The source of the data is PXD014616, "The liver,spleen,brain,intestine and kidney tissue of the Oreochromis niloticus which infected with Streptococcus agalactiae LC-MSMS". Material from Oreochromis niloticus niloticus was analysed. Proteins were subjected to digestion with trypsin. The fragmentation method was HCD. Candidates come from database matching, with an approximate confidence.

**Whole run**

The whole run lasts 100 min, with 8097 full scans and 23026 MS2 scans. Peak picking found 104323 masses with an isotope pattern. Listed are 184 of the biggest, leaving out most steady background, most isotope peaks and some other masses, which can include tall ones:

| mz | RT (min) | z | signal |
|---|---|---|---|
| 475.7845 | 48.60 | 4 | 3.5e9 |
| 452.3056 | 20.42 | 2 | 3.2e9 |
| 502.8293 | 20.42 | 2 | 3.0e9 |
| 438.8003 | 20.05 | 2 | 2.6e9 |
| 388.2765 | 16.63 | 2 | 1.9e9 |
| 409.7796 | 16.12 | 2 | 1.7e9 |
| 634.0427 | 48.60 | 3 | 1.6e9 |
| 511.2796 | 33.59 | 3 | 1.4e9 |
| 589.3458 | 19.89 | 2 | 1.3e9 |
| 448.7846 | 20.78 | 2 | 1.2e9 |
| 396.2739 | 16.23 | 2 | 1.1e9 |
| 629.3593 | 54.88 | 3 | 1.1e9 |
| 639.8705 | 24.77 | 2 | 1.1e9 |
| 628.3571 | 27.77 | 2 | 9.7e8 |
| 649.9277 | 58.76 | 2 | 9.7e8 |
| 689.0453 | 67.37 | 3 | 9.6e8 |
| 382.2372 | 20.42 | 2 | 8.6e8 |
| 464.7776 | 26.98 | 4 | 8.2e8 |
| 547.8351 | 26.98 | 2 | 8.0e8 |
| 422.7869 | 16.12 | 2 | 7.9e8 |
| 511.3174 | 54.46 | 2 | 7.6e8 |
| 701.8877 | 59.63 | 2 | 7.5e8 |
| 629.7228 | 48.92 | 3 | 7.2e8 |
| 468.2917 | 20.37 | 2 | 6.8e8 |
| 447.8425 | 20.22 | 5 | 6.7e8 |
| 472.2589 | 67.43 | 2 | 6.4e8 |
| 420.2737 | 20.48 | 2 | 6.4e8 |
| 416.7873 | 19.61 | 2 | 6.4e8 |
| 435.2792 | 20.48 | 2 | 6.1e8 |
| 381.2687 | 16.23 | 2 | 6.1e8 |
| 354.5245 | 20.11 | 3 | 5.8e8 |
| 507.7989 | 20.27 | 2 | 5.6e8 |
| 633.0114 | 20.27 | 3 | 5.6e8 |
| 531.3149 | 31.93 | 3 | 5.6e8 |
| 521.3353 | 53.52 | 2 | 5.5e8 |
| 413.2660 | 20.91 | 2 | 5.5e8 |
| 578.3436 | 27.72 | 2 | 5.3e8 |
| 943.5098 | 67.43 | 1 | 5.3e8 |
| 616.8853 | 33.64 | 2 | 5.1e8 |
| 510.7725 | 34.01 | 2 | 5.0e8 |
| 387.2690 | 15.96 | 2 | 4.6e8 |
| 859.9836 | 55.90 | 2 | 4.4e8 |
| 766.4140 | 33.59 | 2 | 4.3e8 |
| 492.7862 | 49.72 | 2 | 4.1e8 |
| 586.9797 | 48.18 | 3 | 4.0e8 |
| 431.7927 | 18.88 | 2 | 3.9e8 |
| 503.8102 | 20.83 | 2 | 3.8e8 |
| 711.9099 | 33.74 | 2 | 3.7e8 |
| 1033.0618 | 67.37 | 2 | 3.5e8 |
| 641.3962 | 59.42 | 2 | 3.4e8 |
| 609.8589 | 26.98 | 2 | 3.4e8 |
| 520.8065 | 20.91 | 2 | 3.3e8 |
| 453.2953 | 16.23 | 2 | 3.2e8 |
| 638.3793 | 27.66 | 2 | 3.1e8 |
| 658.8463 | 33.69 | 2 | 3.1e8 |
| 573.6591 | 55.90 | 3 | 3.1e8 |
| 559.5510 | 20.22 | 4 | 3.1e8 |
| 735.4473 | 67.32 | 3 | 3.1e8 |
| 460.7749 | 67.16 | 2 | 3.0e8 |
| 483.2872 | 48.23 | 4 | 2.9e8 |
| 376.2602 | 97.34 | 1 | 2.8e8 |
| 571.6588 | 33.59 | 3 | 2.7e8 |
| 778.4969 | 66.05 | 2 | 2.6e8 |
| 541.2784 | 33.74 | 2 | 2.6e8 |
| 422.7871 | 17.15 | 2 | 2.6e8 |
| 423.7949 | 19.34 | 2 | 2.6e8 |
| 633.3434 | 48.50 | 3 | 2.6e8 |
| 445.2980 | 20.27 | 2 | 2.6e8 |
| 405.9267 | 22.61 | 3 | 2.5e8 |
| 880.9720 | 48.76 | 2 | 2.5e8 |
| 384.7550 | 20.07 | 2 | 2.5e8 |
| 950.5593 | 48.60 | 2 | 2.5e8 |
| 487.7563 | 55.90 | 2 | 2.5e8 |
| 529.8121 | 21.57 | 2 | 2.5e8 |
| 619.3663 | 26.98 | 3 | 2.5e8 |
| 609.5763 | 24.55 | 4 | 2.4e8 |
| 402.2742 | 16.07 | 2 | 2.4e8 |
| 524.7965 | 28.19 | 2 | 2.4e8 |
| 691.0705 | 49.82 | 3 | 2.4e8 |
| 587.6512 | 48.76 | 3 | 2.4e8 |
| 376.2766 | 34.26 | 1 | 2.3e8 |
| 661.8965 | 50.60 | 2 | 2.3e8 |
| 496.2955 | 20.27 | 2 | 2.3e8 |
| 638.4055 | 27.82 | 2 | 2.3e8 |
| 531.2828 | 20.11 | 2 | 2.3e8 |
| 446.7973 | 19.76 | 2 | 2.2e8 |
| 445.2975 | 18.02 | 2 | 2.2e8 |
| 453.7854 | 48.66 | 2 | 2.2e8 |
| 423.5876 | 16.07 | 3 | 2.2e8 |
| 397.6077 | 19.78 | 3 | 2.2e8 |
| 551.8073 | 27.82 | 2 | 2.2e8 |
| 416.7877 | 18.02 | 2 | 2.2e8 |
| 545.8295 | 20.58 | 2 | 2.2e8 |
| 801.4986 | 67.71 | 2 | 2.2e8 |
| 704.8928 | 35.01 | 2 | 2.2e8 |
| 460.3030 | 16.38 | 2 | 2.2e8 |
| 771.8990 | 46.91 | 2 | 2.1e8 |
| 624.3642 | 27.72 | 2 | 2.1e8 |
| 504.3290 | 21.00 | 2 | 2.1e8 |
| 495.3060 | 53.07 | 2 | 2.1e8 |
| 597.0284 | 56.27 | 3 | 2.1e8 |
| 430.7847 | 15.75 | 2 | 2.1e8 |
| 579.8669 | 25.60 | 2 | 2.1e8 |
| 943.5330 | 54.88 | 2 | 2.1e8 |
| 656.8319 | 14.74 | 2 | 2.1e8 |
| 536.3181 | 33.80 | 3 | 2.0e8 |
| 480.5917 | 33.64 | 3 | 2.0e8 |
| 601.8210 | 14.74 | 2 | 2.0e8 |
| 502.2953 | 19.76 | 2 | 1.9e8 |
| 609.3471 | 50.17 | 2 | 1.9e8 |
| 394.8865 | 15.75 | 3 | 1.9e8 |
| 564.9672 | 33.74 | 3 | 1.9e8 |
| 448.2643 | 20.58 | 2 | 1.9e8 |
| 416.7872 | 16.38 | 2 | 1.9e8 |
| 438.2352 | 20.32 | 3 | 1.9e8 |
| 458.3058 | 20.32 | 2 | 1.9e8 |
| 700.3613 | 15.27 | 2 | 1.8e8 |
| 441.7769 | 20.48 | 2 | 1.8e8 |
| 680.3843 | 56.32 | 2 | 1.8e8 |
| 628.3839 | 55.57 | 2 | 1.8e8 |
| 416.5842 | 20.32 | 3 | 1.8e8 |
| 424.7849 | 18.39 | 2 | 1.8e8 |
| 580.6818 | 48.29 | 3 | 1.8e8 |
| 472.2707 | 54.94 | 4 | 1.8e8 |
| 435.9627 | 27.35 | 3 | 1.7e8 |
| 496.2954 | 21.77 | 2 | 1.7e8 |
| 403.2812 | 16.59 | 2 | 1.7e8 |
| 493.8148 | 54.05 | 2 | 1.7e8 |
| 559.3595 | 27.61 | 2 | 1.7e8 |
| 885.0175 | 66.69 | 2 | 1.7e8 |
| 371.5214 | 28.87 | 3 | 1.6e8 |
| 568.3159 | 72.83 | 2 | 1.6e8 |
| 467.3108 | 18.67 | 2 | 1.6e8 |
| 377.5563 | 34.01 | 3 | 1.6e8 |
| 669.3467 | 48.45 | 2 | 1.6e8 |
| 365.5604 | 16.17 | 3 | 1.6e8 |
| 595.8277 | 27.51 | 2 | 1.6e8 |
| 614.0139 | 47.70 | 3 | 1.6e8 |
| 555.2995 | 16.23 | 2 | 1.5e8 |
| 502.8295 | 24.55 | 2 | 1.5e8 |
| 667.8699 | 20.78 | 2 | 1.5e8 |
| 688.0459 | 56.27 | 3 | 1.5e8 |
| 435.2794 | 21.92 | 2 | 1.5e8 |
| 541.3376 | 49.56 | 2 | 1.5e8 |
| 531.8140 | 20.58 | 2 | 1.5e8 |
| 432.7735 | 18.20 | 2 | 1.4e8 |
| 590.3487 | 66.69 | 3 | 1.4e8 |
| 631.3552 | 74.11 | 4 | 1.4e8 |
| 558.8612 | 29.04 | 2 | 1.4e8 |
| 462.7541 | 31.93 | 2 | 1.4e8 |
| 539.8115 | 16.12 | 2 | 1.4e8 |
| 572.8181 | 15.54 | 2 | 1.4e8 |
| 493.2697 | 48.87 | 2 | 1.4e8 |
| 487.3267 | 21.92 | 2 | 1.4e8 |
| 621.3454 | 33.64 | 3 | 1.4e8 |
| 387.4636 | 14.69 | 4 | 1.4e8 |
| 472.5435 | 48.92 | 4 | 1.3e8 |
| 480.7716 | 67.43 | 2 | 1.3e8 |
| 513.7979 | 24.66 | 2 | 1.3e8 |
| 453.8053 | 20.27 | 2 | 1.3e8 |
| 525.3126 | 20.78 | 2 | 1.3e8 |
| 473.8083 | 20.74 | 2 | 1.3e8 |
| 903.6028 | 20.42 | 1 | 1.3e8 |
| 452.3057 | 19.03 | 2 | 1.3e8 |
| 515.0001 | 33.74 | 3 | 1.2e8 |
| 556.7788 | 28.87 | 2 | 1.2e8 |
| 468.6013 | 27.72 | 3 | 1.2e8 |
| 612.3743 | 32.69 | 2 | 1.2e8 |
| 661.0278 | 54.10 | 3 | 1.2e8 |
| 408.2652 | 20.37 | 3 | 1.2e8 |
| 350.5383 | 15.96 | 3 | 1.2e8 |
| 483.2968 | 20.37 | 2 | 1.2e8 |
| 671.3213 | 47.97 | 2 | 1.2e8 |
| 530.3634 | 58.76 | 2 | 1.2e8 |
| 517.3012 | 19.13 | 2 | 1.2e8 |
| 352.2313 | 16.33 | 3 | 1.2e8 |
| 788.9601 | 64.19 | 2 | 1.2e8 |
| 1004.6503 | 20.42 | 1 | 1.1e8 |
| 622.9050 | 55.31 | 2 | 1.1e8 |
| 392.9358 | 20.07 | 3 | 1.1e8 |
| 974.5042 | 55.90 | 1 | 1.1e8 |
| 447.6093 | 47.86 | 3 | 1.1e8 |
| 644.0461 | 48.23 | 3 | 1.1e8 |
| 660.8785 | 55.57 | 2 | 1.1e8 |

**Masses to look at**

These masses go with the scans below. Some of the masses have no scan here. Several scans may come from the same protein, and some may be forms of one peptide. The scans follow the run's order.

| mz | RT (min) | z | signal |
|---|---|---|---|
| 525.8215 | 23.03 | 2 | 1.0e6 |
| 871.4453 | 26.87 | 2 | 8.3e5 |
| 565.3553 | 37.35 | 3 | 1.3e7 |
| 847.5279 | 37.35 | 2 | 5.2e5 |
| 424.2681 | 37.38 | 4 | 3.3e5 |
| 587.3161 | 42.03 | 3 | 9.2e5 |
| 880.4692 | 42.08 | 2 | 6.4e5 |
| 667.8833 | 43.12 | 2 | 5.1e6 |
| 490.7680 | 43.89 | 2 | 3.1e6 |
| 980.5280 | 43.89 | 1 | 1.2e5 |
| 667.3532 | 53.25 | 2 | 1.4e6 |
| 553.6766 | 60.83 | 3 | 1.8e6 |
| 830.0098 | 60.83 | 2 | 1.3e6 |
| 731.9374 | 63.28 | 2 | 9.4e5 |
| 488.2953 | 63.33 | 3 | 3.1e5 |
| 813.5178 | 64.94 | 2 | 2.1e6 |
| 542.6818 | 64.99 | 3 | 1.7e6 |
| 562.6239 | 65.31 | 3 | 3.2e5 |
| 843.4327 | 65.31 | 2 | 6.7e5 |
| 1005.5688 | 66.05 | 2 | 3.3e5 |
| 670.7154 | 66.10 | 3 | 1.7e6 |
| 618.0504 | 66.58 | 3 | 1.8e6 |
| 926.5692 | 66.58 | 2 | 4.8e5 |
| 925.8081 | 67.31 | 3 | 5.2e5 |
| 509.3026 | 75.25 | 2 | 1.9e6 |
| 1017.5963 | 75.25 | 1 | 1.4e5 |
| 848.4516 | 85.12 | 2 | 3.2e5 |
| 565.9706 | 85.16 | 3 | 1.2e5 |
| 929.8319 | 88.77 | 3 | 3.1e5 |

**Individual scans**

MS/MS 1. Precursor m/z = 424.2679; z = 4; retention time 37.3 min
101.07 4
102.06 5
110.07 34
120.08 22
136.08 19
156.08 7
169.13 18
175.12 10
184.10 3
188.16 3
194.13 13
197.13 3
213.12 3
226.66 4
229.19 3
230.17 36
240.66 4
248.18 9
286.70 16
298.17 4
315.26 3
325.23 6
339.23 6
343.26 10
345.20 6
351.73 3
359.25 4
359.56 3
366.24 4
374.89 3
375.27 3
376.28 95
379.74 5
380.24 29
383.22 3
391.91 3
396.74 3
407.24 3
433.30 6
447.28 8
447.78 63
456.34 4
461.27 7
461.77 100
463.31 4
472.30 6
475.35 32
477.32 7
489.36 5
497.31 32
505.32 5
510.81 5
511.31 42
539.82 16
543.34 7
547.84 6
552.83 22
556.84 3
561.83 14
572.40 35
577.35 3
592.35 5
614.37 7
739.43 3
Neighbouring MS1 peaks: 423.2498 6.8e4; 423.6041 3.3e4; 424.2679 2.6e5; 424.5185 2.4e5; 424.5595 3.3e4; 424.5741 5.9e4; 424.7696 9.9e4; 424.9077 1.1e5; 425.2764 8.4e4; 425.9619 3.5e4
Interpreted peaks: [(136.08, "imm(Y)"), (169.13, "internal PV-CO"), (197.13, "internal PV"), (230.17, "cleaved tag"), (286.70, "y3++"), (298.17, "internal VTP"), (345.20, "b1"), (351.73, "b2++"), (359.25, "y1-NH3"), (376.28, "y1"), (380.24, "b3++"), (461.77, "b4++"), (475.35, "y2"), (511.31, "b5++"), (552.83, "b6-H2O++"), (561.83, "b6++"), (572.40, "y3")]
Matches: {"(+229.16)-DK(+229.16)GYVTPVK(+229.16)": 0.99}
Protein: Cathepsin L, like (ctsla, A0A669DI55)

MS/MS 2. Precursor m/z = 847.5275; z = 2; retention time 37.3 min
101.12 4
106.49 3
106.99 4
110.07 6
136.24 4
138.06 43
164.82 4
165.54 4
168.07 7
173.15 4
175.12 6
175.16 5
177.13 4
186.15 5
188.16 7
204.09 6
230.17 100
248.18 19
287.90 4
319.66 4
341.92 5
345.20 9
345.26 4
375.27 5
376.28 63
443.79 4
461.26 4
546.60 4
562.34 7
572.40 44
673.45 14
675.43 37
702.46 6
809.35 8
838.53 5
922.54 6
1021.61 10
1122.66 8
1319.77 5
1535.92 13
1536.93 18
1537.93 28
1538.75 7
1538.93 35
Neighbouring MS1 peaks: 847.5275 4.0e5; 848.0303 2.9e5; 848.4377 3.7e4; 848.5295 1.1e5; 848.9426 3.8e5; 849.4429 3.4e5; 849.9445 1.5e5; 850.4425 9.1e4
The same neutral mass as scan 1, at another charge and at about the same time. The peaks in common include that scan's b1, y1 and y3.
Interpreted peaks: [(230.17, "cleaved tag"), (345.20, "b1"), (376.28, "y1"), (572.40, "y3"), (673.45, "y4"), (675.43, "y8++"), (702.46, "b2"), (838.53, "precursor-H2O++"), (922.54, "b4"), (1021.61, "b5"), (1122.66, "b6")]
Matches: {"(+229.16)-DK(+229.16)GYVTPVK(+229.16)": 0.98}
Protein: Cathepsin L, like (ctsla, A0A669DI55)

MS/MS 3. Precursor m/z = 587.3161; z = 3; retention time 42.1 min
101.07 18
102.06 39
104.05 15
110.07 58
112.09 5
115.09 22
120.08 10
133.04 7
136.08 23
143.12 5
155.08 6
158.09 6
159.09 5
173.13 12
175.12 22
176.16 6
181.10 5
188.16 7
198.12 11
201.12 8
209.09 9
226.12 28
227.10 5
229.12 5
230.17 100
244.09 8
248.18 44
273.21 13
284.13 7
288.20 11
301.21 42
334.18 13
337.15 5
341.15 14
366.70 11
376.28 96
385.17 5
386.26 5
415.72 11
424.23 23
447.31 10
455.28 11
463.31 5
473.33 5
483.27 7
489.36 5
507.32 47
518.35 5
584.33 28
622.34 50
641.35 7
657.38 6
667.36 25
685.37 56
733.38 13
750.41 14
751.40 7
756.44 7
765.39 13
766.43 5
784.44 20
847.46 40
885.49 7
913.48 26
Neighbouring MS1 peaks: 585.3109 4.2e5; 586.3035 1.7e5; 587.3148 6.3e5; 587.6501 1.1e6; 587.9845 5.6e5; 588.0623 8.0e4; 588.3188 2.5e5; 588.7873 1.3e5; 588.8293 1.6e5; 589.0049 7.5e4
Interpreted peaks: [(101.07, "imm(Q)"), (102.06, "imm(E)"), (104.05, "imm(M)"), (155.08, "internal PG"), (173.13, "internal TV-CO"), (198.12, "internal PQ-CO"), (201.12, "internal TV"), (209.09, "internal EP-H2O"), (226.12, "internal PQ"), (227.10, "internal EP"), (229.12, "internal VE"), (230.17, "cleaved tag"), (244.09, "internal QD"), (273.21, "a1"), (284.13, "internal PGE"), (301.21, "b1"), (341.15, "internal PQD"), (366.70, "y4-H2O++"), (376.28, "y1"), (385.17, "internal PGET"), (415.72, "y5-NH3++"), (424.23, "y5++"), (455.28, "b3"), (507.32, "y2"), (584.33, "b4"), (622.34, "y3"), (657.38, "a5"), (667.36, "b5-H2O"), (685.37, "b5"), (733.38, "y4-NH3"), (750.41, "y4"), (766.43, "b6-H2O"), (784.44, "b6"), (847.46, "y5"), (885.49, "a7"), (913.48, "b7")]
Matches: {"(+229.16)-APGETVEPQDMK(+229.16)": 0.99}
Protein: Cytoplasmic dynein 1 heavy chain 1 (DYNC1H1, I3JBA9)

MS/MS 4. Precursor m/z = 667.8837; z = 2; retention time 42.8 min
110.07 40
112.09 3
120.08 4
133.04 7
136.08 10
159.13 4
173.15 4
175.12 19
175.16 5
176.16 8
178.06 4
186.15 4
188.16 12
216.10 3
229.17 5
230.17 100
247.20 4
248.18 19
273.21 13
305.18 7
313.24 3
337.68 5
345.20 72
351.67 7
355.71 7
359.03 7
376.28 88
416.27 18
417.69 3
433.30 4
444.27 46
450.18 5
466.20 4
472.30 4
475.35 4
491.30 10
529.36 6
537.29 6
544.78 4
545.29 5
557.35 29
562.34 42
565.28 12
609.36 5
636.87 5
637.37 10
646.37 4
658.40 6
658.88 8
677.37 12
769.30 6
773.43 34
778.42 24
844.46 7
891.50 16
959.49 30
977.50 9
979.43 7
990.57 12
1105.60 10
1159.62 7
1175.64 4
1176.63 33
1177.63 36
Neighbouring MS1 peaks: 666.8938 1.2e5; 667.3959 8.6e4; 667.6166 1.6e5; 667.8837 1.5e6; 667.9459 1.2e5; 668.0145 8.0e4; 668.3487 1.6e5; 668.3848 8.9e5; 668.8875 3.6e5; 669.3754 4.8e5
Interpreted peaks: [(230.17, "cleaved tag"), (345.20, "b1"), (376.28, "y1"), (416.27, "a2"), (444.27, "b2"), (491.30, "y2"), (529.36, "a3"), (557.35, "b3"), (562.34, "y3"), (658.40, "b4"), (658.88, "precursor-H2O++"), (677.37, "y4"), (773.43, "b5"), (778.42, "y5"), (844.46, "b6"), (891.50, "y6"), (959.49, "b7"), (990.57, "y7")]
Matches: {"(+229.16)-DVLTDADK(+229.16)": 0.99}
Protein: Cytochrome c oxidase subunit 4 (COX4I2, A0A669DS93)

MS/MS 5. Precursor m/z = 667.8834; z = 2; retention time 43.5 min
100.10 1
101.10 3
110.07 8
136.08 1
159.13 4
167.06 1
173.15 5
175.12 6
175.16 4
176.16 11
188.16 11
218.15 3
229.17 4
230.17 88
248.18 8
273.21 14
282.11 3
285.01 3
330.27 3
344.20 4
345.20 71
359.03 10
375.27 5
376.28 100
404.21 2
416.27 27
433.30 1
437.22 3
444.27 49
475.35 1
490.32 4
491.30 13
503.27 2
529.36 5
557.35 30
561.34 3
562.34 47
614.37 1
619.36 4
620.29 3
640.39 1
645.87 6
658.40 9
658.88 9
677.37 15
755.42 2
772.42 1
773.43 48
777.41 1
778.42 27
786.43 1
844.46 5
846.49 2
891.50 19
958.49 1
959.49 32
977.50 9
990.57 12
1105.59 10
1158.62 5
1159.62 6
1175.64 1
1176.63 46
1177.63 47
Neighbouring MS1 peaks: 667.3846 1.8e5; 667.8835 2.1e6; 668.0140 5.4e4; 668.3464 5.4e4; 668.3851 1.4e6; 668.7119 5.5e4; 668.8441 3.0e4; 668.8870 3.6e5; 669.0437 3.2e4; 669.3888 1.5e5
The same precursor as scan 4. The peaks in common include that scan's b7, y1, y2, y3, y4, y5, y6 and y7.
Interpreted peaks: [(230.17, "cleaved tag"), (345.20, "b1"), (376.28, "y1"), (416.27, "a2"), (444.27, "b2"), (491.30, "y2"), (529.36, "a3"), (557.35, "b3"), (562.34, "y3"), (640.39, "b4-H2O"), (658.40, "b4"), (658.88, "precursor-H2O++"), (677.37, "y4"), (755.42, "b5-H2O"), (773.43, "b5"), (778.42, "y5"), (844.46, "b6"), (891.50, "y6"), (959.49, "b7"), (990.57, "y7")]
Matches: {"(+229.16)-DVLTDADK(+229.16)": 0.99}
Protein: Cytochrome c oxidase subunit 4 (COX4I2, A0A669DS93)

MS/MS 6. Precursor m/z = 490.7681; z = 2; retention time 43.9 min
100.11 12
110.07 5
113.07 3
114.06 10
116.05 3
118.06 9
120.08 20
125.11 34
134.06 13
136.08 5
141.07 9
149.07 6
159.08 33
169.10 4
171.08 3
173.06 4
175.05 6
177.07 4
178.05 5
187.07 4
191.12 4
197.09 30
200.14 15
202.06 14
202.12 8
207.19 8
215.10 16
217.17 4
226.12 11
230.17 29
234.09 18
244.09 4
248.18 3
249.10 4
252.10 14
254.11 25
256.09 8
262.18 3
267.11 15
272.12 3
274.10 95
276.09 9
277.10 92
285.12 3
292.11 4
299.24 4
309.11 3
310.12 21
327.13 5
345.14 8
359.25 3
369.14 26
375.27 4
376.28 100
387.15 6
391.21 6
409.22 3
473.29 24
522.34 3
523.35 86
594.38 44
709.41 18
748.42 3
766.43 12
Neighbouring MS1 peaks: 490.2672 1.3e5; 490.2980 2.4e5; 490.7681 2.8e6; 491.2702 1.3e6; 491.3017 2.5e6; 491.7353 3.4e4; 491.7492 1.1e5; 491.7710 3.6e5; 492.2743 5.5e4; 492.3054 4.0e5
Interpreted peaks: [(114.06, "b1"), (120.08, "imm(F)"), (197.09, "b2-H2O"), (215.10, "b2"), (230.17, "cleaved tag"), (244.09, "internal GDA"), (254.11, "b3-H2O"), (256.09, "internal TGD-H2O"), (272.12, "b3"), (274.10, "internal TGD"), (345.14, "internal TGDA"), (359.25, "y1-NH3"), (369.14, "b4-H2O"), (376.28, "y1"), (387.15, "b4"), (523.35, "y2"), (594.38, "y3"), (709.41, "y4"), (748.42, "y5-H2O"), (766.43, "y5")]
Matches: {"(+42.01)-ATGDAFK(+229.16)": 0.99}
Protein: Zgc:101858 (zgc:101858, A0A669CWE1)

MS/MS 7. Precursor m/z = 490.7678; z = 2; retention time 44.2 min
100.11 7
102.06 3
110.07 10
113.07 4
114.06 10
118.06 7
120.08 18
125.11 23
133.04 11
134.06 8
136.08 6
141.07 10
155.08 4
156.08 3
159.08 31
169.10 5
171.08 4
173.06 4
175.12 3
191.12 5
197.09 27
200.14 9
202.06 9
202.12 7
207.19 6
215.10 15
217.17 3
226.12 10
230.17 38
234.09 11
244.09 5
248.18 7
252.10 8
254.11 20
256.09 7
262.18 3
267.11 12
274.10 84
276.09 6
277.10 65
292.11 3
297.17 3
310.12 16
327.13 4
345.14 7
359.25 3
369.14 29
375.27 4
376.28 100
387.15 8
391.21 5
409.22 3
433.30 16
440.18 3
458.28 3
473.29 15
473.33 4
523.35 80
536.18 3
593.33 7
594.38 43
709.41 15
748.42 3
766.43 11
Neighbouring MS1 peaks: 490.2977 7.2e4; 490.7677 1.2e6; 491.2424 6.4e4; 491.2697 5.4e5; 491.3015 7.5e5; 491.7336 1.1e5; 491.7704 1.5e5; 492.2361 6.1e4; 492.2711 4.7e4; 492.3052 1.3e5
Same precursor as scan 6 and at about the same time. Recurring here: that scan's b1, b2, b4, y1, y2, y3, y4 and y5.
Interpreted peaks: [(114.06, "b1"), (120.08, "imm(F)"), (141.07, "internal TG-H2O"), (159.08, "internal TG"), (173.06, "internal GD"), (197.09, "b2-H2O"), (215.10, "b2"), (230.17, "cleaved tag"), (244.09, "internal GDA"), (254.11, "b3-H2O"), (256.09, "internal TGD-H2O"), (274.10, "internal TGD"), (345.14, "internal TGDA"), (359.25, "y1-NH3"), (369.14, "b4-H2O"), (376.28, "y1"), (387.15, "b4"), (440.18, "b5-H2O"), (523.35, "y2"), (594.38, "y3"), (709.41, "y4"), (748.42, "y5-H2O"), (766.43, "y5")]
Matches: {"(+42.01)-ATGDAFK(+229.16)": 0.99}
Protein: Zgc:101858 (zgc:101858, A0A669CWE1)

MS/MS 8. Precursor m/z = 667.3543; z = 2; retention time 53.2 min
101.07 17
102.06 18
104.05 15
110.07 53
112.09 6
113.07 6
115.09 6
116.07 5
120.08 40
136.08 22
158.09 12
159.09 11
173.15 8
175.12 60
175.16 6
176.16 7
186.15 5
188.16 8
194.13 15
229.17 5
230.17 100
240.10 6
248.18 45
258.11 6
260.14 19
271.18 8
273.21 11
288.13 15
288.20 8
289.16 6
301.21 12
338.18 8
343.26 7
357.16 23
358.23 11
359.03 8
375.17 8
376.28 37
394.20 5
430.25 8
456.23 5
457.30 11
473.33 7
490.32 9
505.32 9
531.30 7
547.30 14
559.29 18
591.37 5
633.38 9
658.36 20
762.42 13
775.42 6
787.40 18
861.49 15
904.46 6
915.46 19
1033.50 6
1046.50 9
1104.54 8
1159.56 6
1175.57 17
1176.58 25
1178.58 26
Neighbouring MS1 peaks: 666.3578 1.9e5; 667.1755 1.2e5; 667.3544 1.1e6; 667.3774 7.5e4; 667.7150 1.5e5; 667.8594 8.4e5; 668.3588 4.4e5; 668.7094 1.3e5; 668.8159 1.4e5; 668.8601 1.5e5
Interpreted peaks: [(101.07, "imm(Q)"), (102.06, "imm(E)"), (104.05, "imm(M)"), (112.09, "imm(R-NH3)"), (158.09, "y1-NH3"), (175.12, "y1"), (230.17, "cleaved tag"), (271.18, "y2-NH3"), (273.21, "a1"), (288.20, "y2"), (301.21, "b1"), (430.25, "b2"), (531.30, "a3"), (547.30, "y4"), (559.29, "b3"), (658.36, "b4"), (775.42, "y6"), (787.40, "b5"), (904.46, "y7"), (915.46, "b6"), (1033.50, "y8"), (1046.50, "b7")]
Matches: {"(+229.16)-AEEVEQMIR": 0.99}
Protein: Cytoplasmic dynein 1 heavy chain 1 (DYNC1H1, I3JBA9)

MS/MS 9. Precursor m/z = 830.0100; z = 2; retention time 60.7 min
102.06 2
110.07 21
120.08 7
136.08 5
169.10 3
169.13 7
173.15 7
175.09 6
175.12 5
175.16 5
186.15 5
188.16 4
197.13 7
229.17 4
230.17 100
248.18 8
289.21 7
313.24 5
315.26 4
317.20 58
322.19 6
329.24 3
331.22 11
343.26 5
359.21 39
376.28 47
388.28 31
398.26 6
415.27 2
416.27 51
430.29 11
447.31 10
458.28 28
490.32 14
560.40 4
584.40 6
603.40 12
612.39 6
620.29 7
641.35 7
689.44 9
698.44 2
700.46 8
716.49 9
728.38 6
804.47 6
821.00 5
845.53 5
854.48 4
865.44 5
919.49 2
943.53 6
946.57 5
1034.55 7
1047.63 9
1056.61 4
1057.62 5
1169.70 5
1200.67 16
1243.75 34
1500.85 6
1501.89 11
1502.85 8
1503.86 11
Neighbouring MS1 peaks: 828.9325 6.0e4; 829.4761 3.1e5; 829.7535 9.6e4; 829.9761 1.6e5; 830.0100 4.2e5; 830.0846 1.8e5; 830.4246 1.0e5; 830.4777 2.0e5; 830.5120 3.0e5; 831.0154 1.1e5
Interpreted peaks: [(102.06, "imm(E)"), (169.13, "internal VP-CO"), (197.13, "internal VP"), (230.17, "cleaved tag"), (289.21, "a1"), (317.20, "b1"), (376.28, "y1"), (388.28, "a2"), (398.26, "b2-H2O"), (416.27, "b2"), (490.32, "y2"), (584.40, "a4"), (603.40, "y3"), (612.39, "b4"), (641.35, "internal PVTTEL"), (716.49, "y4"), (821.00, "precursor-H2O++"), (845.53, "y5"), (943.53, "b7"), (946.57, "y6"), (1047.63, "y7"), (1056.61, "b8"), (1057.62, "b8 isotope"), (1169.70, "b9"), (1243.75, "y9")]
Matches: {"(+229.16)-SVPVTTELLNK(+229.16)": 0.99}
Protein: Cytoplasmic dynein 1 heavy chain 1 (DYNC1H1, I3JBA9)
Apparently also in the isolation window: (+229.16)-EVPALDDELAK(+229.16), charge 2, m/z 829.48; its peaks: y2 447.31, b2 458.28, y3 560.40, y4 689.44, y5 804.47, b6 854.48, y6 919.49, y9 1200.67

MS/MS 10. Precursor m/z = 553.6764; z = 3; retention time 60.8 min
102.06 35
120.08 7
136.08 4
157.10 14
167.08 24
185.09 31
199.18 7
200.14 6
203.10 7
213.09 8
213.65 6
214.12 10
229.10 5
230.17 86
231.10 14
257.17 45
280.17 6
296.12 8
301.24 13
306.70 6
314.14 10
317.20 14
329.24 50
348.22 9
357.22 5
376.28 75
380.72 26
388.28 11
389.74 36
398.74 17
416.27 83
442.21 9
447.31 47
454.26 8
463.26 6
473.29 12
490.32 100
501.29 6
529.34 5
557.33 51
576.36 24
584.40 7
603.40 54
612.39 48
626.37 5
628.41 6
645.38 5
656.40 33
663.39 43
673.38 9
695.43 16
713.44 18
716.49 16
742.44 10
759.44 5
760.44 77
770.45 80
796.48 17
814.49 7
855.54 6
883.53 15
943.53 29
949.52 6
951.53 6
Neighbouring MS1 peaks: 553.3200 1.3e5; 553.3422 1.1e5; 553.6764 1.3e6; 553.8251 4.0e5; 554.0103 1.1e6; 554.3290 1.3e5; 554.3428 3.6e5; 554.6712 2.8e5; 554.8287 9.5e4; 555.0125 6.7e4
The same neutral mass as scan 9, in a different charge state and at about the same time. Recurring here: scan 9's b1, b2, b4, b7, y1, y2, y3 and y4.
Interpreted peaks: [(102.06, "imm(E)"), (230.17, "cleaved tag"), (317.20, "b1"), (376.28, "y1"), (388.28, "a2"), (416.27, "b2"), (473.29, "y2-NH3"), (490.32, "y2"), (584.40, "a4"), (603.40, "y3"), (612.39, "b4"), (695.43, "b5-H2O"), (713.44, "b5"), (716.49, "y4"), (796.48, "b6-H2O"), (814.49, "b6"), (943.53, "b7")]
Matches: {"(+229.16)-SVPVTTELLNK(+229.16)": 0.99}
Protein: Cytoplasmic dynein 1 heavy chain 1 (DYNC1H1, I3JBA9)

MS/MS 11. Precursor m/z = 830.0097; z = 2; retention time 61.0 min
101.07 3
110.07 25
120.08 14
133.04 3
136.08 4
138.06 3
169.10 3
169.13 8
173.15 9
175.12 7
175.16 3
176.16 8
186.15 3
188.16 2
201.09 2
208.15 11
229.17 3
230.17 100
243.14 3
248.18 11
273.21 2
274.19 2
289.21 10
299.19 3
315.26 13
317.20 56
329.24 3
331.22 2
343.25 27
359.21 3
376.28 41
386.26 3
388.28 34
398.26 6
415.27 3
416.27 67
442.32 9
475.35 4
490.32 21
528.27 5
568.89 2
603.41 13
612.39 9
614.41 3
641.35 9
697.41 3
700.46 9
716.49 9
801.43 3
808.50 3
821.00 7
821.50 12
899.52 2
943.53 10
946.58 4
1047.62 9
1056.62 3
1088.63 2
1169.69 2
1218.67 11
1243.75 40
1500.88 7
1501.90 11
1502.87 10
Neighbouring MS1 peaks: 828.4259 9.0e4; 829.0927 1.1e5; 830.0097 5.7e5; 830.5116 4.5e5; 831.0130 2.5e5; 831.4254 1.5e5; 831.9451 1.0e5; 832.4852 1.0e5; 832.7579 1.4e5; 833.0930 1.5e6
The same precursor as scan 9 and at about the same time. Shared peaks include that scan's b8, y1, y2, y3, y4, y6, y7 and y9.
Interpreted peaks: [(230.17, "cleaved tag"), (243.14, "internal EL"), (289.21, "a1"), (317.20, "b1"), (376.28, "y1"), (388.28, "a2"), (398.26, "b2-H2O"), (416.27, "b2"), (490.32, "y2"), (528.27, "internal PVTTE"), (603.41, "y3"), (612.39, "b4"), (641.35, "internal PVTTEL"), (716.49, "y4"), (821.00, "precursor-H2O++"), (821.50, "precursor-NH3++"), (943.53, "b7"), (946.58, "y6"), (1047.62, "y7"), (1056.62, "b8"), (1243.75, "y9")]
Matches: {"(+229.16)-SVPVTTELLNK(+229.16)": 0.99}
Protein: Cytoplasmic dynein 1 heavy chain 1 (DYNC1H1, I3JBA9)

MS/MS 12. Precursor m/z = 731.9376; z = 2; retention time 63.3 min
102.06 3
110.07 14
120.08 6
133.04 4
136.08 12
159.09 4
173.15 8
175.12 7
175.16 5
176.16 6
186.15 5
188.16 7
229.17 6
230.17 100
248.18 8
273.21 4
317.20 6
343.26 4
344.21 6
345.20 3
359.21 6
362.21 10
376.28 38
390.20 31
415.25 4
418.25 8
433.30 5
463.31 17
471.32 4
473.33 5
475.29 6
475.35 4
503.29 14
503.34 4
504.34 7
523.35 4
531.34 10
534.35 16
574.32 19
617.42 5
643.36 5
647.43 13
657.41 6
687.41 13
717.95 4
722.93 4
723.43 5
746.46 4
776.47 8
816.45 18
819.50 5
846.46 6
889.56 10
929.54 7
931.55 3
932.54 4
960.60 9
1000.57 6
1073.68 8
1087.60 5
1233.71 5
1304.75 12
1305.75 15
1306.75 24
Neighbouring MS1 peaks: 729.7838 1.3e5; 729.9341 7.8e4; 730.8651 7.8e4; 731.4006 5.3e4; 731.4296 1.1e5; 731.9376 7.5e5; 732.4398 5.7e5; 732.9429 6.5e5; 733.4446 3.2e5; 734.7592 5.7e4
Interpreted peaks: [(102.06, "imm(E)"), (133.04, "imm(C(cam))"), (230.17, "cleaved tag"), (362.21, "a1"), (376.28, "y1"), (390.20, "b1"), (463.31, "y2"), (475.29, "a2"), (503.29, "b2"), (534.35, "y3"), (574.32, "b3"), (647.43, "y4"), (687.41, "b4"), (722.93, "precursor-H2O++"), (723.43, "precursor-NH3++"), (776.47, "y5"), (816.45, "b5"), (889.56, "y6"), (929.54, "b6"), (960.60, "y7"), (1000.57, "b7"), (1073.68, "y8"), (1087.60, "b8")]
Matches: {"(+229.16)-C(+57.02)IALELASK(+229.16)": 0.99}
Protein: Zgc:101858 (zgc:101858, A0A669CWE1)

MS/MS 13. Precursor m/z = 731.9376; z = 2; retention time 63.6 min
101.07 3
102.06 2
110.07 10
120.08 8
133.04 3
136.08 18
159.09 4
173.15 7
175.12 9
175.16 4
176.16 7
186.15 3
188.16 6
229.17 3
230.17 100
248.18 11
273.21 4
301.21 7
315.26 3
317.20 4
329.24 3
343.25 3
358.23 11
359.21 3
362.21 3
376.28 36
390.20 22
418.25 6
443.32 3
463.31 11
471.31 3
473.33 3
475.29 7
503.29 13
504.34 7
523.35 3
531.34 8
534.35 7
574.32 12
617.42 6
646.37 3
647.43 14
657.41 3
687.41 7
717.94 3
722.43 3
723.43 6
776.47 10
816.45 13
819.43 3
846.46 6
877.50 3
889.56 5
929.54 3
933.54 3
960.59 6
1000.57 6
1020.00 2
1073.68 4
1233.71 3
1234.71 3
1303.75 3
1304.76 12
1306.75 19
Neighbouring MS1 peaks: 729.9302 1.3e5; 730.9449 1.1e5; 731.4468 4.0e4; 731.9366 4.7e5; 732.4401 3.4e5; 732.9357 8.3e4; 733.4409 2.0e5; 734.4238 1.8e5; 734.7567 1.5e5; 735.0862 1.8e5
The same precursor as scan 12 and at about the same time. Shared peaks include scan 12's y1, y2, y3, y4, y5, y6, y7 and y8.
Interpreted peaks: [(102.06, "imm(E)"), (133.04, "imm(C(cam))"), (230.17, "cleaved tag"), (362.21, "a1"), (376.28, "y1"), (390.20, "b1"), (463.31, "y2"), (475.29, "a2"), (503.29, "b2"), (534.35, "y3"), (574.32, "b3"), (647.43, "y4"), (687.41, "b4"), (723.43, "precursor-NH3++"), (776.47, "y5"), (816.45, "b5"), (889.56, "y6"), (929.54, "b6"), (960.59, "y7"), (1000.57, "b7"), (1073.68, "y8")]
Matches: {"(+229.16)-C(+57.02)IALELASK(+229.16)": 0.99}
Protein: Zgc:101858 (zgc:101858, A0A669CWE1)

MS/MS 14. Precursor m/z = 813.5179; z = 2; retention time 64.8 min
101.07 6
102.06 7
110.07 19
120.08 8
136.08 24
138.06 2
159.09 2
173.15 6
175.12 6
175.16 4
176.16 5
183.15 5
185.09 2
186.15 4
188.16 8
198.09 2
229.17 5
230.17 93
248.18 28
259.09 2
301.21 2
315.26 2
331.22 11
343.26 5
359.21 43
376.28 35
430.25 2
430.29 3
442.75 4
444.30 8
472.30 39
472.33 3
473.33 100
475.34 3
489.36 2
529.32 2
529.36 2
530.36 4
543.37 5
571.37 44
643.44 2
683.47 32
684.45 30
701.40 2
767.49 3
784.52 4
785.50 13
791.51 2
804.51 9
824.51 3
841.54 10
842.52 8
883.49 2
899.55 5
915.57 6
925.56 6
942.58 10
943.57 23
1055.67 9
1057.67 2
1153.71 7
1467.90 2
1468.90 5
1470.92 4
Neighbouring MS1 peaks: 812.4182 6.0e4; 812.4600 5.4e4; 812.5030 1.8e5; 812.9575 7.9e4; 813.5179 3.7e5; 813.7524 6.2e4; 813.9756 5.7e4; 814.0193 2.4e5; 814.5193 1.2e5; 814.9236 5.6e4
Interpreted peaks: [(102.06, "imm(E)"), (230.17, "cleaved tag"), (331.22, "a1"), (359.21, "b1"), (376.28, "y1"), (444.30, "a2"), (472.30, "b2"), (473.33, "y2"), (543.37, "a3"), (571.37, "b3"), (683.47, "y4"), (684.45, "b4"), (767.49, "b5-H2O"), (784.52, "y5"), (785.50, "b5"), (804.51, "precursor-H2O++"), (824.51, "b6-H2O"), (841.54, "y6"), (842.52, "b6"), (915.57, "a7"), (925.56, "b7-H2O"), (942.58, "y7"), (943.57, "b7"), (1055.67, "y8"), (1153.71, "b9")]
Matches: {"(+229.16)-EIVLTGTPLPK(+229.16)": 0.99}
Protein: Cytoplasmic dynein 1 heavy chain 1 (DYNC1H1, I3JBA9)

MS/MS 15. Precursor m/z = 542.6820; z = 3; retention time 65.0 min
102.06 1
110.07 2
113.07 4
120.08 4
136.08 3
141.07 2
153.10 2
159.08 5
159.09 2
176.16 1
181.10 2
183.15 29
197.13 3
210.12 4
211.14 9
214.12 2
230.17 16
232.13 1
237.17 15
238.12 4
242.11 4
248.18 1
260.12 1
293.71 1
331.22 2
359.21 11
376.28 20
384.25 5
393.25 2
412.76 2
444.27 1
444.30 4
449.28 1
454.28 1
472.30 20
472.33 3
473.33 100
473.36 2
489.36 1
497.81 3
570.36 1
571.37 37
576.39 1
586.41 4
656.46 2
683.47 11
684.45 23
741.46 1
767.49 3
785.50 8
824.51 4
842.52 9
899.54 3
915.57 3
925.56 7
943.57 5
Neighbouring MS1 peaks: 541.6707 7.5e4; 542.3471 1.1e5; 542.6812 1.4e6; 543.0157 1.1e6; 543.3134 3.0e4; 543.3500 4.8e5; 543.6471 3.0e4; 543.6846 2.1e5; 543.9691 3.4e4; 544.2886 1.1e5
The same neutral mass as scan 14, at another charge and at about the same time. The peaks in common include scan 14's b3, b4, b5, b6, b7, y1, y2 and y4.
Interpreted peaks: [(102.06, "imm(E)"), (141.07, "internal TG-H2O"), (159.08, "internal TG"), (183.15, "internal PL-CO"), (211.14, "internal PL"), (230.17, "cleaved tag"), (237.17, "y2++"), (242.11, "internal TGT-H2O"), (260.12, "internal TGT"), (293.71, "y3++"), (331.22, "a1"), (359.21, "b1"), (376.28, "y1"), (384.25, "y5-NH3++"), (412.76, "y6-NH3++"), (444.30, "a2"), (472.30, "b2"), (473.33, "y2"), (571.37, "b3"), (586.41, "y3"), (656.46, "a4"), (683.47, "y4"), (684.45, "b4"), (767.49, "b5-H2O"), (785.50, "b5"), (824.51, "b6-H2O"), (842.52, "b6"), (915.57, "a7"), (925.56, "b7-H2O"), (943.57, "b7")]
Matches: {"(+229.16)-EIVLTGTPLPK(+229.16)": 0.99}
Protein: Cytoplasmic dynein 1 heavy chain 1 (DYNC1H1, I3JBA9)

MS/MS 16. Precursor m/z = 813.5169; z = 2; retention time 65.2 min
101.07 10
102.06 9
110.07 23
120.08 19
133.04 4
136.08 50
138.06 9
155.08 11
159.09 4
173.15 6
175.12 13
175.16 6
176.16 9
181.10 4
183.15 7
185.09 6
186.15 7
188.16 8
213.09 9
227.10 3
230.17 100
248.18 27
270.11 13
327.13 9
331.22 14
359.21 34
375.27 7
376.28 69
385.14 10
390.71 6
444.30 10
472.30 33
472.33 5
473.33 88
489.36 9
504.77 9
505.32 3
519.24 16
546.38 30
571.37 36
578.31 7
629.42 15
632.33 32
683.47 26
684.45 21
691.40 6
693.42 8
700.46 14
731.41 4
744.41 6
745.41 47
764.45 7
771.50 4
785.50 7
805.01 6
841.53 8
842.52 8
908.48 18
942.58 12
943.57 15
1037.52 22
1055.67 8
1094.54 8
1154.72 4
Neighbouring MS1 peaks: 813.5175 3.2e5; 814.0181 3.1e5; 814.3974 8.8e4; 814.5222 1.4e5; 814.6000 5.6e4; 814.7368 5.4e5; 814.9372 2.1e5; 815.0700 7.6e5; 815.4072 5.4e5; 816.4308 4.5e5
Same precursor as scan 14 and at about the same time. Shared peaks include scan 14's b6, b7, y1, y2, y4, y6, y7 and y8.
Interpreted peaks: [(102.06, "imm(E)"), (230.17, "cleaved tag"), (331.22, "a1"), (359.21, "b1"), (376.28, "y1"), (444.30, "a2"), (472.30, "b2"), (473.33, "y2"), (571.37, "b3"), (683.47, "y4"), (684.45, "b4"), (785.50, "b5"), (805.01, "precursor-NH3++"), (841.53, "y6"), (842.52, "b6"), (942.58, "y7"), (943.57, "b7"), (1055.67, "y8")]
Matches: {"(+229.16)-EIVLTGTPLPK(+229.16)": 0.99}
Protein: Cytoplasmic dynein 1 heavy chain 1 (DYNC1H1, I3JBA9)

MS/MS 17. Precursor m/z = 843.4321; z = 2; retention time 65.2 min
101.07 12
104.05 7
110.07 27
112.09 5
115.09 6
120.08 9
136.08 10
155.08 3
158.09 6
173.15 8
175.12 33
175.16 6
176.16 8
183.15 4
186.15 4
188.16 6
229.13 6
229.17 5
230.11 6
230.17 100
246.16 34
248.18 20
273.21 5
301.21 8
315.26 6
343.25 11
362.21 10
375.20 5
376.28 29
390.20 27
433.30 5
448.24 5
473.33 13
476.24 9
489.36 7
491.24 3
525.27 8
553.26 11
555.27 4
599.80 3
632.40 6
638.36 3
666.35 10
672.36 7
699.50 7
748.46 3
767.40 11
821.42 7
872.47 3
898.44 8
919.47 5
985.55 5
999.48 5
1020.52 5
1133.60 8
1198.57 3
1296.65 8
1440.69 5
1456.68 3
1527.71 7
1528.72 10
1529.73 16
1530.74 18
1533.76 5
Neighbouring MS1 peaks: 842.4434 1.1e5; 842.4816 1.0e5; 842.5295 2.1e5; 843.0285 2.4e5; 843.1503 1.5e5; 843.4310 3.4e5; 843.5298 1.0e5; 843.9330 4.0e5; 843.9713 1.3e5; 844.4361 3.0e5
Interpreted peaks: [(101.07, "imm(Q)"), (104.05, "imm(M)"), (112.09, "imm(R-NH3)"), (136.08, "imm(Y)"), (158.09, "y1-NH3"), (175.12, "y1"), (229.13, "y2-NH3"), (230.17, "cleaved tag"), (246.16, "y2"), (362.21, "a1"), (375.20, "y3"), (390.20, "b1"), (525.27, "a2"), (553.26, "b2"), (638.36, "a3"), (666.35, "b3"), (767.40, "b4"), (898.44, "b5"), (919.47, "y8"), (999.48, "b6"), (1020.52, "y9"), (1133.60, "y10"), (1198.57, "b8"), (1296.65, "y11"), (1440.69, "b10")]
Matches: {"(+229.16)-C(+57.02)YLTMTQALEAR": 0.99}
Protein: Cytoplasmic dynein 1 heavy chain 1 (DYNC1H1, I3JBA9)

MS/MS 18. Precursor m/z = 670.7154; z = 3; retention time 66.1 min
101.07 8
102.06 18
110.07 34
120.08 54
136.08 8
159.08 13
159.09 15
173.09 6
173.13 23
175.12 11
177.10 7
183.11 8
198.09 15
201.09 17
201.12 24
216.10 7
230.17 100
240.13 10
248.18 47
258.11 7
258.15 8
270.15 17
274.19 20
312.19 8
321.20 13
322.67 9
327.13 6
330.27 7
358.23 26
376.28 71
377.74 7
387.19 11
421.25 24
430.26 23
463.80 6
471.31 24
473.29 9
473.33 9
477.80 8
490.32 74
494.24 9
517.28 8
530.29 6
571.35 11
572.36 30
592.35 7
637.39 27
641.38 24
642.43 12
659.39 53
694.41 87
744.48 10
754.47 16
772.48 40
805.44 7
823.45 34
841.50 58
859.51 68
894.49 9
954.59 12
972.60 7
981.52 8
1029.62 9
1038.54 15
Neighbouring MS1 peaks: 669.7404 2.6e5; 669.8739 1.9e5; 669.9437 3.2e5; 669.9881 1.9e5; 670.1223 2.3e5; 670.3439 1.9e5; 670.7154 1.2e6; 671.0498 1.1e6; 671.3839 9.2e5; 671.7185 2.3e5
Interpreted peaks: [(101.07, "imm(Q)"), (102.06, "imm(E)"), (120.08, "imm(F)"), (159.08, "internal SA"), (173.09, "internal AE-CO"), (173.13, "internal SI-CO"), (183.11, "internal SI-H2O"), (198.09, "internal GSA-H2O"), (201.09, "internal AE"), (201.12, "internal SI"), (216.10, "internal GSA"), (230.17, "cleaved tag"), (240.13, "internal SIG-H2O"), (258.11, "internal AEG"), (258.15, "internal SIG"), (358.23, "b1"), (376.28, "y1"), (471.31, "b2"), (473.29, "y2-NH3"), (490.32, "y2"), (572.36, "b3"), (637.39, "y3"), (641.38, "b4-H2O"), (659.39, "b4"), (694.41, "y4"), (744.48, "a5"), (754.47, "b5-H2O"), (772.48, "b5"), (805.44, "y5-H2O"), (823.45, "y5"), (841.50, "b6-H2O"), (859.51, "b6"), (894.49, "y6"), (954.59, "b7-H2O"), (972.60, "b7"), (981.52, "y7"), (1029.62, "b8"), (1038.54, "y8")]
Matches: {"(+229.16)-QITSISIGSAEGFNK(+229.16)": 0.99}
Protein: Cytoplasmic dynein 1 heavy chain 1 (DYNC1H1, I3JBA9)

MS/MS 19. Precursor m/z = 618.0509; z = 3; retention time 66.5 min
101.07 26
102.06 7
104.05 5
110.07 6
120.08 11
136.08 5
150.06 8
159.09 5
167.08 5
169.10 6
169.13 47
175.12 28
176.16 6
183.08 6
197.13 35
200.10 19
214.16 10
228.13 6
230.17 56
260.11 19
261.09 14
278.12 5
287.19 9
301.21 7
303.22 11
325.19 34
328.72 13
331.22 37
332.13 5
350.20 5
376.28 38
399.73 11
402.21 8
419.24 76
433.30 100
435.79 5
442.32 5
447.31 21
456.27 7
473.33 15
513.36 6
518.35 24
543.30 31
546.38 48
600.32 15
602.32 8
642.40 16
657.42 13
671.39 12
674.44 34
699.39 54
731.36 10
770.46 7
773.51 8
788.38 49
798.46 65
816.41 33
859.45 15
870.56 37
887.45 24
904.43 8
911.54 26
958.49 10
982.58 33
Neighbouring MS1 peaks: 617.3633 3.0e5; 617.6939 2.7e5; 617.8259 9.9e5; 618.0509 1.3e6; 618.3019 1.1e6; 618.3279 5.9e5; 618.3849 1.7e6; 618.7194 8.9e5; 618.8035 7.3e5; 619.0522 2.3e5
Interpreted peaks: [(101.07, "imm(Q)"), (169.10, "internal AP"), (169.13, "internal PV-CO"), (197.13, "internal PV"), (228.13, "internal VQ"), (230.17, "cleaved tag"), (303.22, "a1"), (325.19, "internal PVQ"), (331.22, "b1"), (376.28, "y1"), (433.30, "y2"), (435.79, "y6++"), (543.30, "b3"), (546.38, "y3"), (600.32, "b4"), (657.42, "y4-NH3"), (671.39, "a5"), (674.44, "y4"), (699.39, "b5"), (770.46, "a6"), (773.51, "y5"), (798.46, "b6"), (870.56, "y6"), (911.54, "b7"), (982.58, "b8")]
Matches: {"(+229.16)-TPN(+0.98)GVVLAPVQLGK(+229.16)": 0.98}
Protein: Cytoplasmic dynein 1 heavy chain 1 (DYNC1H1, I3JBA9)

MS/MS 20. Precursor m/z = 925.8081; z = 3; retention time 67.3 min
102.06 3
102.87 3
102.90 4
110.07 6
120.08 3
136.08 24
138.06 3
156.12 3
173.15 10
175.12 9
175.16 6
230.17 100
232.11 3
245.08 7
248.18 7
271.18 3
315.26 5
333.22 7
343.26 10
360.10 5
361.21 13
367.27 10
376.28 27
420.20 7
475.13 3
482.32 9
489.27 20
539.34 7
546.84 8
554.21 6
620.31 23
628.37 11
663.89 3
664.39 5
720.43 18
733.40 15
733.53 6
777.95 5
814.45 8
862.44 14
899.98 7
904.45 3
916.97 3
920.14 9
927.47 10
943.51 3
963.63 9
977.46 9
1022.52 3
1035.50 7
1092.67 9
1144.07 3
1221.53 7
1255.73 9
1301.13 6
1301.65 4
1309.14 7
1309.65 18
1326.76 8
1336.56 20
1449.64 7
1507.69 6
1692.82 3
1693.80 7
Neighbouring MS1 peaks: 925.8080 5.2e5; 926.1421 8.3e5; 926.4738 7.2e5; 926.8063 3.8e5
Interpreted peaks: [(102.06, "imm(E)"), (136.08, "imm(Y)"), (230.17, "cleaved tag"), (245.08, "internal ED"), (333.22, "a1"), (360.10, "internal DED"), (361.21, "b1"), (367.27, "y2++"), (376.28, "y1"), (475.13, "internal DEDD"), (482.32, "y4++"), (489.27, "b2"), (546.84, "y5++"), (620.31, "b3"), (628.37, "y6++"), (663.89, "y7++"), (664.39, "y7++ isotope"), (720.43, "y8++"), (733.40, "b4"), (733.53, "y2"), (777.95, "y9++"), (862.44, "b5"), (899.98, "y11++"), (920.14, "precursor-NH3+++"), (963.63, "y4"), (977.46, "b6"), (1092.67, "y5"), (1144.07, "y15++"), (1221.53, "b8"), (1255.73, "y6"), (1326.76, "y7"), (1336.56, "b9"), (1449.64, "b10")]
Matches: {"(+229.16)-MQMLEDEDDLAYETEK(+229.16)K(+229.16)": 0.99}
Protein: Cytoplasmic dynein 1 heavy chain 1 (DYNC1H1, I3JBA9)

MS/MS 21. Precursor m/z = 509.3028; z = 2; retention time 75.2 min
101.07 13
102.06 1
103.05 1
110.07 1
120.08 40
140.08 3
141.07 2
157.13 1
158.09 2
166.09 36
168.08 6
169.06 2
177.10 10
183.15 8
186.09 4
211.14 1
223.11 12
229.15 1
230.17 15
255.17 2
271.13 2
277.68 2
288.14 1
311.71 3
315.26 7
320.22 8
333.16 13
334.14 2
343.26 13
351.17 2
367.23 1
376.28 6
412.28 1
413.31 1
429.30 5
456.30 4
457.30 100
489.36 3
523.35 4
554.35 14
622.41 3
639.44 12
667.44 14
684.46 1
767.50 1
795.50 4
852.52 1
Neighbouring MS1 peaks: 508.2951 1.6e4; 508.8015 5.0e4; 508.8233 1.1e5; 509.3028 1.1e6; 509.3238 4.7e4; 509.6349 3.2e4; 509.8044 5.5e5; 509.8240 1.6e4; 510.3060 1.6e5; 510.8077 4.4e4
Interpreted peaks: [(101.07, "imm(Q)"), (120.08, "imm(F)"), (158.09, "internal QG-CO"), (166.09, "y1"), (183.15, "internal PI-CO"), (186.09, "internal QG"), (211.14, "internal PI"), (223.11, "y2"), (230.17, "cleaved tag"), (315.26, "a1"), (333.16, "y3-H2O"), (334.14, "y3-NH3"), (343.26, "b1"), (351.17, "y3"), (429.30, "a2"), (457.30, "b2"), (554.35, "b3"), (639.44, "a4"), (667.44, "b4"), (767.50, "a5"), (795.50, "b5"), (852.52, "b6")]
Matches: {"(+229.16)-INPIQGF": 0.99}
Protein: Cytochrome c oxidase subunit 4 (COX4I2, A0A669DS93)

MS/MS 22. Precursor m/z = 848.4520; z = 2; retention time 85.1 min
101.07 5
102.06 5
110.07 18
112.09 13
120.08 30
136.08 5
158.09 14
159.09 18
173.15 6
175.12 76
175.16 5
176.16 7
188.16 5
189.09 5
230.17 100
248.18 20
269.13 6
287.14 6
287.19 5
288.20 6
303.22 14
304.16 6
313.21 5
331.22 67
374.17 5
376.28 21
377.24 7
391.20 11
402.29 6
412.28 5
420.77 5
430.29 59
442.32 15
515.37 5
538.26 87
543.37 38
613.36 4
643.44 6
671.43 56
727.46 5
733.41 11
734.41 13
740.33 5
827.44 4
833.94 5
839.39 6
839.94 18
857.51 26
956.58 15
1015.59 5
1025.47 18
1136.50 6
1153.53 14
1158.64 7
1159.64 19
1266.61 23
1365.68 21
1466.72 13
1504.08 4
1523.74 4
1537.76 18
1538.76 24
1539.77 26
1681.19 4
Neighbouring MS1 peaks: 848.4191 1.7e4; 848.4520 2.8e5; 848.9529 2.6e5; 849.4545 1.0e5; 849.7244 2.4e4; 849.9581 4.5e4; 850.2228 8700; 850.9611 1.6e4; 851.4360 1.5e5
Interpreted peaks: [(101.07, "imm(Q)"), (102.06, "imm(E)"), (112.09, "imm(R-NH3)"), (120.08, "imm(F)"), (158.09, "y1-NH3"), (159.09, "imm(W)"), (175.12, "y1"), (230.17, "cleaved tag"), (287.14, "y2-NH3"), (303.22, "a1"), (304.16, "y2"), (331.22, "b1"), (374.17, "y3-NH3"), (391.20, "y3"), (402.29, "a2"), (412.28, "b2-H2O"), (430.29, "b2"), (515.37, "a3"), (538.26, "y4"), (543.37, "b3"), (643.44, "a4"), (671.43, "b4"), (740.33, "y6"), (839.39, "y7"), (839.94, "precursor-NH3++"), (857.51, "b5"), (956.58, "b6"), (1025.47, "y8"), (1136.50, "y9-NH3"), (1153.53, "y9"), (1158.64, "b8"), (1266.61, "y10"), (1365.68, "y11")]
Matches: {"(+229.16)-TVIQWVSDFSER": 0.99}
Protein: Cytoplasmic dynein 1 heavy chain 1 (DYNC1H1, I3JBA9)

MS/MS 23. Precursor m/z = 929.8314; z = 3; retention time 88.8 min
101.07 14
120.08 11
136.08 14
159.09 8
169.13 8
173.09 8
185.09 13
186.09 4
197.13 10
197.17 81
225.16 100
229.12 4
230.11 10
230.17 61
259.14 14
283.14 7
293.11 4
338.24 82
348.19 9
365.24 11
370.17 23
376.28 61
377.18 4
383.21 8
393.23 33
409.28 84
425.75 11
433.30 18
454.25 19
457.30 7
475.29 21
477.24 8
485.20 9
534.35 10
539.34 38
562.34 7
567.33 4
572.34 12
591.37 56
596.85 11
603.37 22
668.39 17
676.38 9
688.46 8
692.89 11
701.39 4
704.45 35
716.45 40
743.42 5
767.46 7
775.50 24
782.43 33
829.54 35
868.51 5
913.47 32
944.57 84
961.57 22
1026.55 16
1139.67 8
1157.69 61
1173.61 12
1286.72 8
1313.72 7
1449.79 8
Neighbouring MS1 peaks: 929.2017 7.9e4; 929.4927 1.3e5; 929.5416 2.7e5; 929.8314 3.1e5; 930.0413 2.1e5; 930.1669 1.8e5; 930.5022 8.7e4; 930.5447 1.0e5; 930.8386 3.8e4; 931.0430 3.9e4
Interpreted peaks: [(101.07, "imm(Q)"), (120.08, "imm(F)"), (136.08, "imm(Y)"), (230.17, "cleaved tag"), (365.24, "a1"), (370.17, "internal PSGQ"), (376.28, "y1"), (377.18, "internal TQF"), (393.23, "b1"), (539.34, "y2"), (603.37, "b3"), (668.39, "y3"), (688.46, "a4"), (716.45, "b4"), (782.43, "y4"), (829.54, "b5"), (913.47, "y5"), (944.57, "b6"), (1026.55, "y6"), (1173.61, "y7"), (1313.72, "b10")]
Matches: {"(+229.16)-YPLIIDPSGQATQFIMNEYK(+229.16) isolated at M+1": 0.60, "(+229.16)-YPLIIDPSGQATQ(+0.98)FIMNEYK(+229.16)": 0.40}
Protein: Cytoplasmic dynein 1 heavy chain 1 (DYNC1H1, I3JBA9)

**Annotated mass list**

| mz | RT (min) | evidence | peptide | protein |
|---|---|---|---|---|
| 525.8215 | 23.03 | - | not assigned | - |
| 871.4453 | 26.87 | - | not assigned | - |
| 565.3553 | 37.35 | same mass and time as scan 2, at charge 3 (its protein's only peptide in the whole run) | (+229.16)-DK(+229.16)GYVTPVK(+229.16) | ctsla (rests on one peptide) |
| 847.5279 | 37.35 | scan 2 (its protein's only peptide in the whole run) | (+229.16)-DK(+229.16)GYVTPVK(+229.16) | ctsla (rests on one peptide) |
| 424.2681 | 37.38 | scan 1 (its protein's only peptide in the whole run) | (+229.16)-DK(+229.16)GYVTPVK(+229.16) | ctsla (rests on one peptide) |
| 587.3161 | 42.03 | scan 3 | (+229.16)-APGETVEPQDMK(+229.16) | DYNC1H1 |
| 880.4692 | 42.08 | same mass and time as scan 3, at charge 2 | (+229.16)-APGETVEPQDMK(+229.16) | DYNC1H1 |
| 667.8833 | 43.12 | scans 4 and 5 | (+229.16)-DVLTDADK(+229.16) | COX4I2 |
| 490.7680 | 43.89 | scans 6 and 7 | (+42.01)-ATGDAFK(+229.16) | Zgc:101858 (A0A669CWE1) |
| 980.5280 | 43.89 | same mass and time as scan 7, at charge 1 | (+42.01)-ATGDAFK(+229.16) | Zgc:101858 (A0A669CWE1) |
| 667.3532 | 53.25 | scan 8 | (+229.16)-AEEVEQMIR | DYNC1H1 |
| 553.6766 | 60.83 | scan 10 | (+229.16)-SVPVTTELLNK(+229.16) | DYNC1H1 |
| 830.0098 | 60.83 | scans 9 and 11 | (+229.16)-SVPVTTELLNK(+229.16) | DYNC1H1 |
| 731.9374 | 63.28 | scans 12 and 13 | (+229.16)-C(+57.02)IALELASK(+229.16) | Zgc:101858 (A0A669CWE1) |
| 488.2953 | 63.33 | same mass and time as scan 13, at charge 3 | (+229.16)-C(+57.02)IALELASK(+229.16) | Zgc:101858 (A0A669CWE1) |
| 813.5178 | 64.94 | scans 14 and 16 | (+229.16)-EIVLTGTPLPK(+229.16) | DYNC1H1 |
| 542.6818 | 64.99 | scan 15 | (+229.16)-EIVLTGTPLPK(+229.16) | DYNC1H1 |
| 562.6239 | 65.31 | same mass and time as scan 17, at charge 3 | (+229.16)-C(+57.02)YLTMTQALEAR | DYNC1H1 |
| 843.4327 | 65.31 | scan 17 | (+229.16)-C(+57.02)YLTMTQALEAR | DYNC1H1 |
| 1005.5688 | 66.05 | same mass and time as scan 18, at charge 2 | (+229.16)-QITSISIGSAEGFNK(+229.16) | DYNC1H1 |
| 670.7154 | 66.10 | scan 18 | (+229.16)-QITSISIGSAEGFNK(+229.16) | DYNC1H1 |
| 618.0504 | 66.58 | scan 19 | (+229.16)-TPN(+0.98)GVVLAPVQLGK(+229.16) | DYNC1H1 |
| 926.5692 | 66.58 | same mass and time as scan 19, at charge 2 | (+229.16)-TPN(+0.98)GVVLAPVQLGK(+229.16) | DYNC1H1 |
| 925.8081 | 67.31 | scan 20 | (+229.16)-MQMLEDEDDLAYETEK(+229.16)K(+229.16) | DYNC1H1 |
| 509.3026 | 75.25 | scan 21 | (+229.16)-INPIQGF | COX4I2 |
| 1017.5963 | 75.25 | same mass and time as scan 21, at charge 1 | (+229.16)-INPIQGF | COX4I2 |
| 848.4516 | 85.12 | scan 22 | (+229.16)-TVIQWVSDFSER | DYNC1H1 |
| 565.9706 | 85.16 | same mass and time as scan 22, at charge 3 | (+229.16)-TVIQWVSDFSER | DYNC1H1 |
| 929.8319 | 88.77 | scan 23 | (+229.16)-YPLIIDPSGQATQFIMNEYK(+229.16) isolated at M+1 (uncertain) | DYNC1H1 |

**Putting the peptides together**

- Scans 3, 8, 9, 10, 11, 14, 15, 16, 17, 18, 19, 20, 22 and 23: 10 peptides of Cytoplasmic dynein 1 heavy chain 1 (DYNC1H1, I3JBA9). These scans cover residues 493-504, 1886-1897, 1991-2001, 2640-2653, 3426-3434, 3582-3601, 3909-3919, 4061-4075, 4342-4358 and 4469-4480 of its 4640 residues.
- Scans 4, 5 and 21: 2 peptides of Cytochrome c oxidase subunit 4 (COX4I2, A0A669DS93). These scans cover residues 59-66 and 156-162 of its 174 residues.
- Scans 6, 7, 12 and 13: 2 peptides of Zgc:101858 (zgc:101858, A0A669CWE1). These scans cover residues 2-8 and 176-184 of its 272 residues.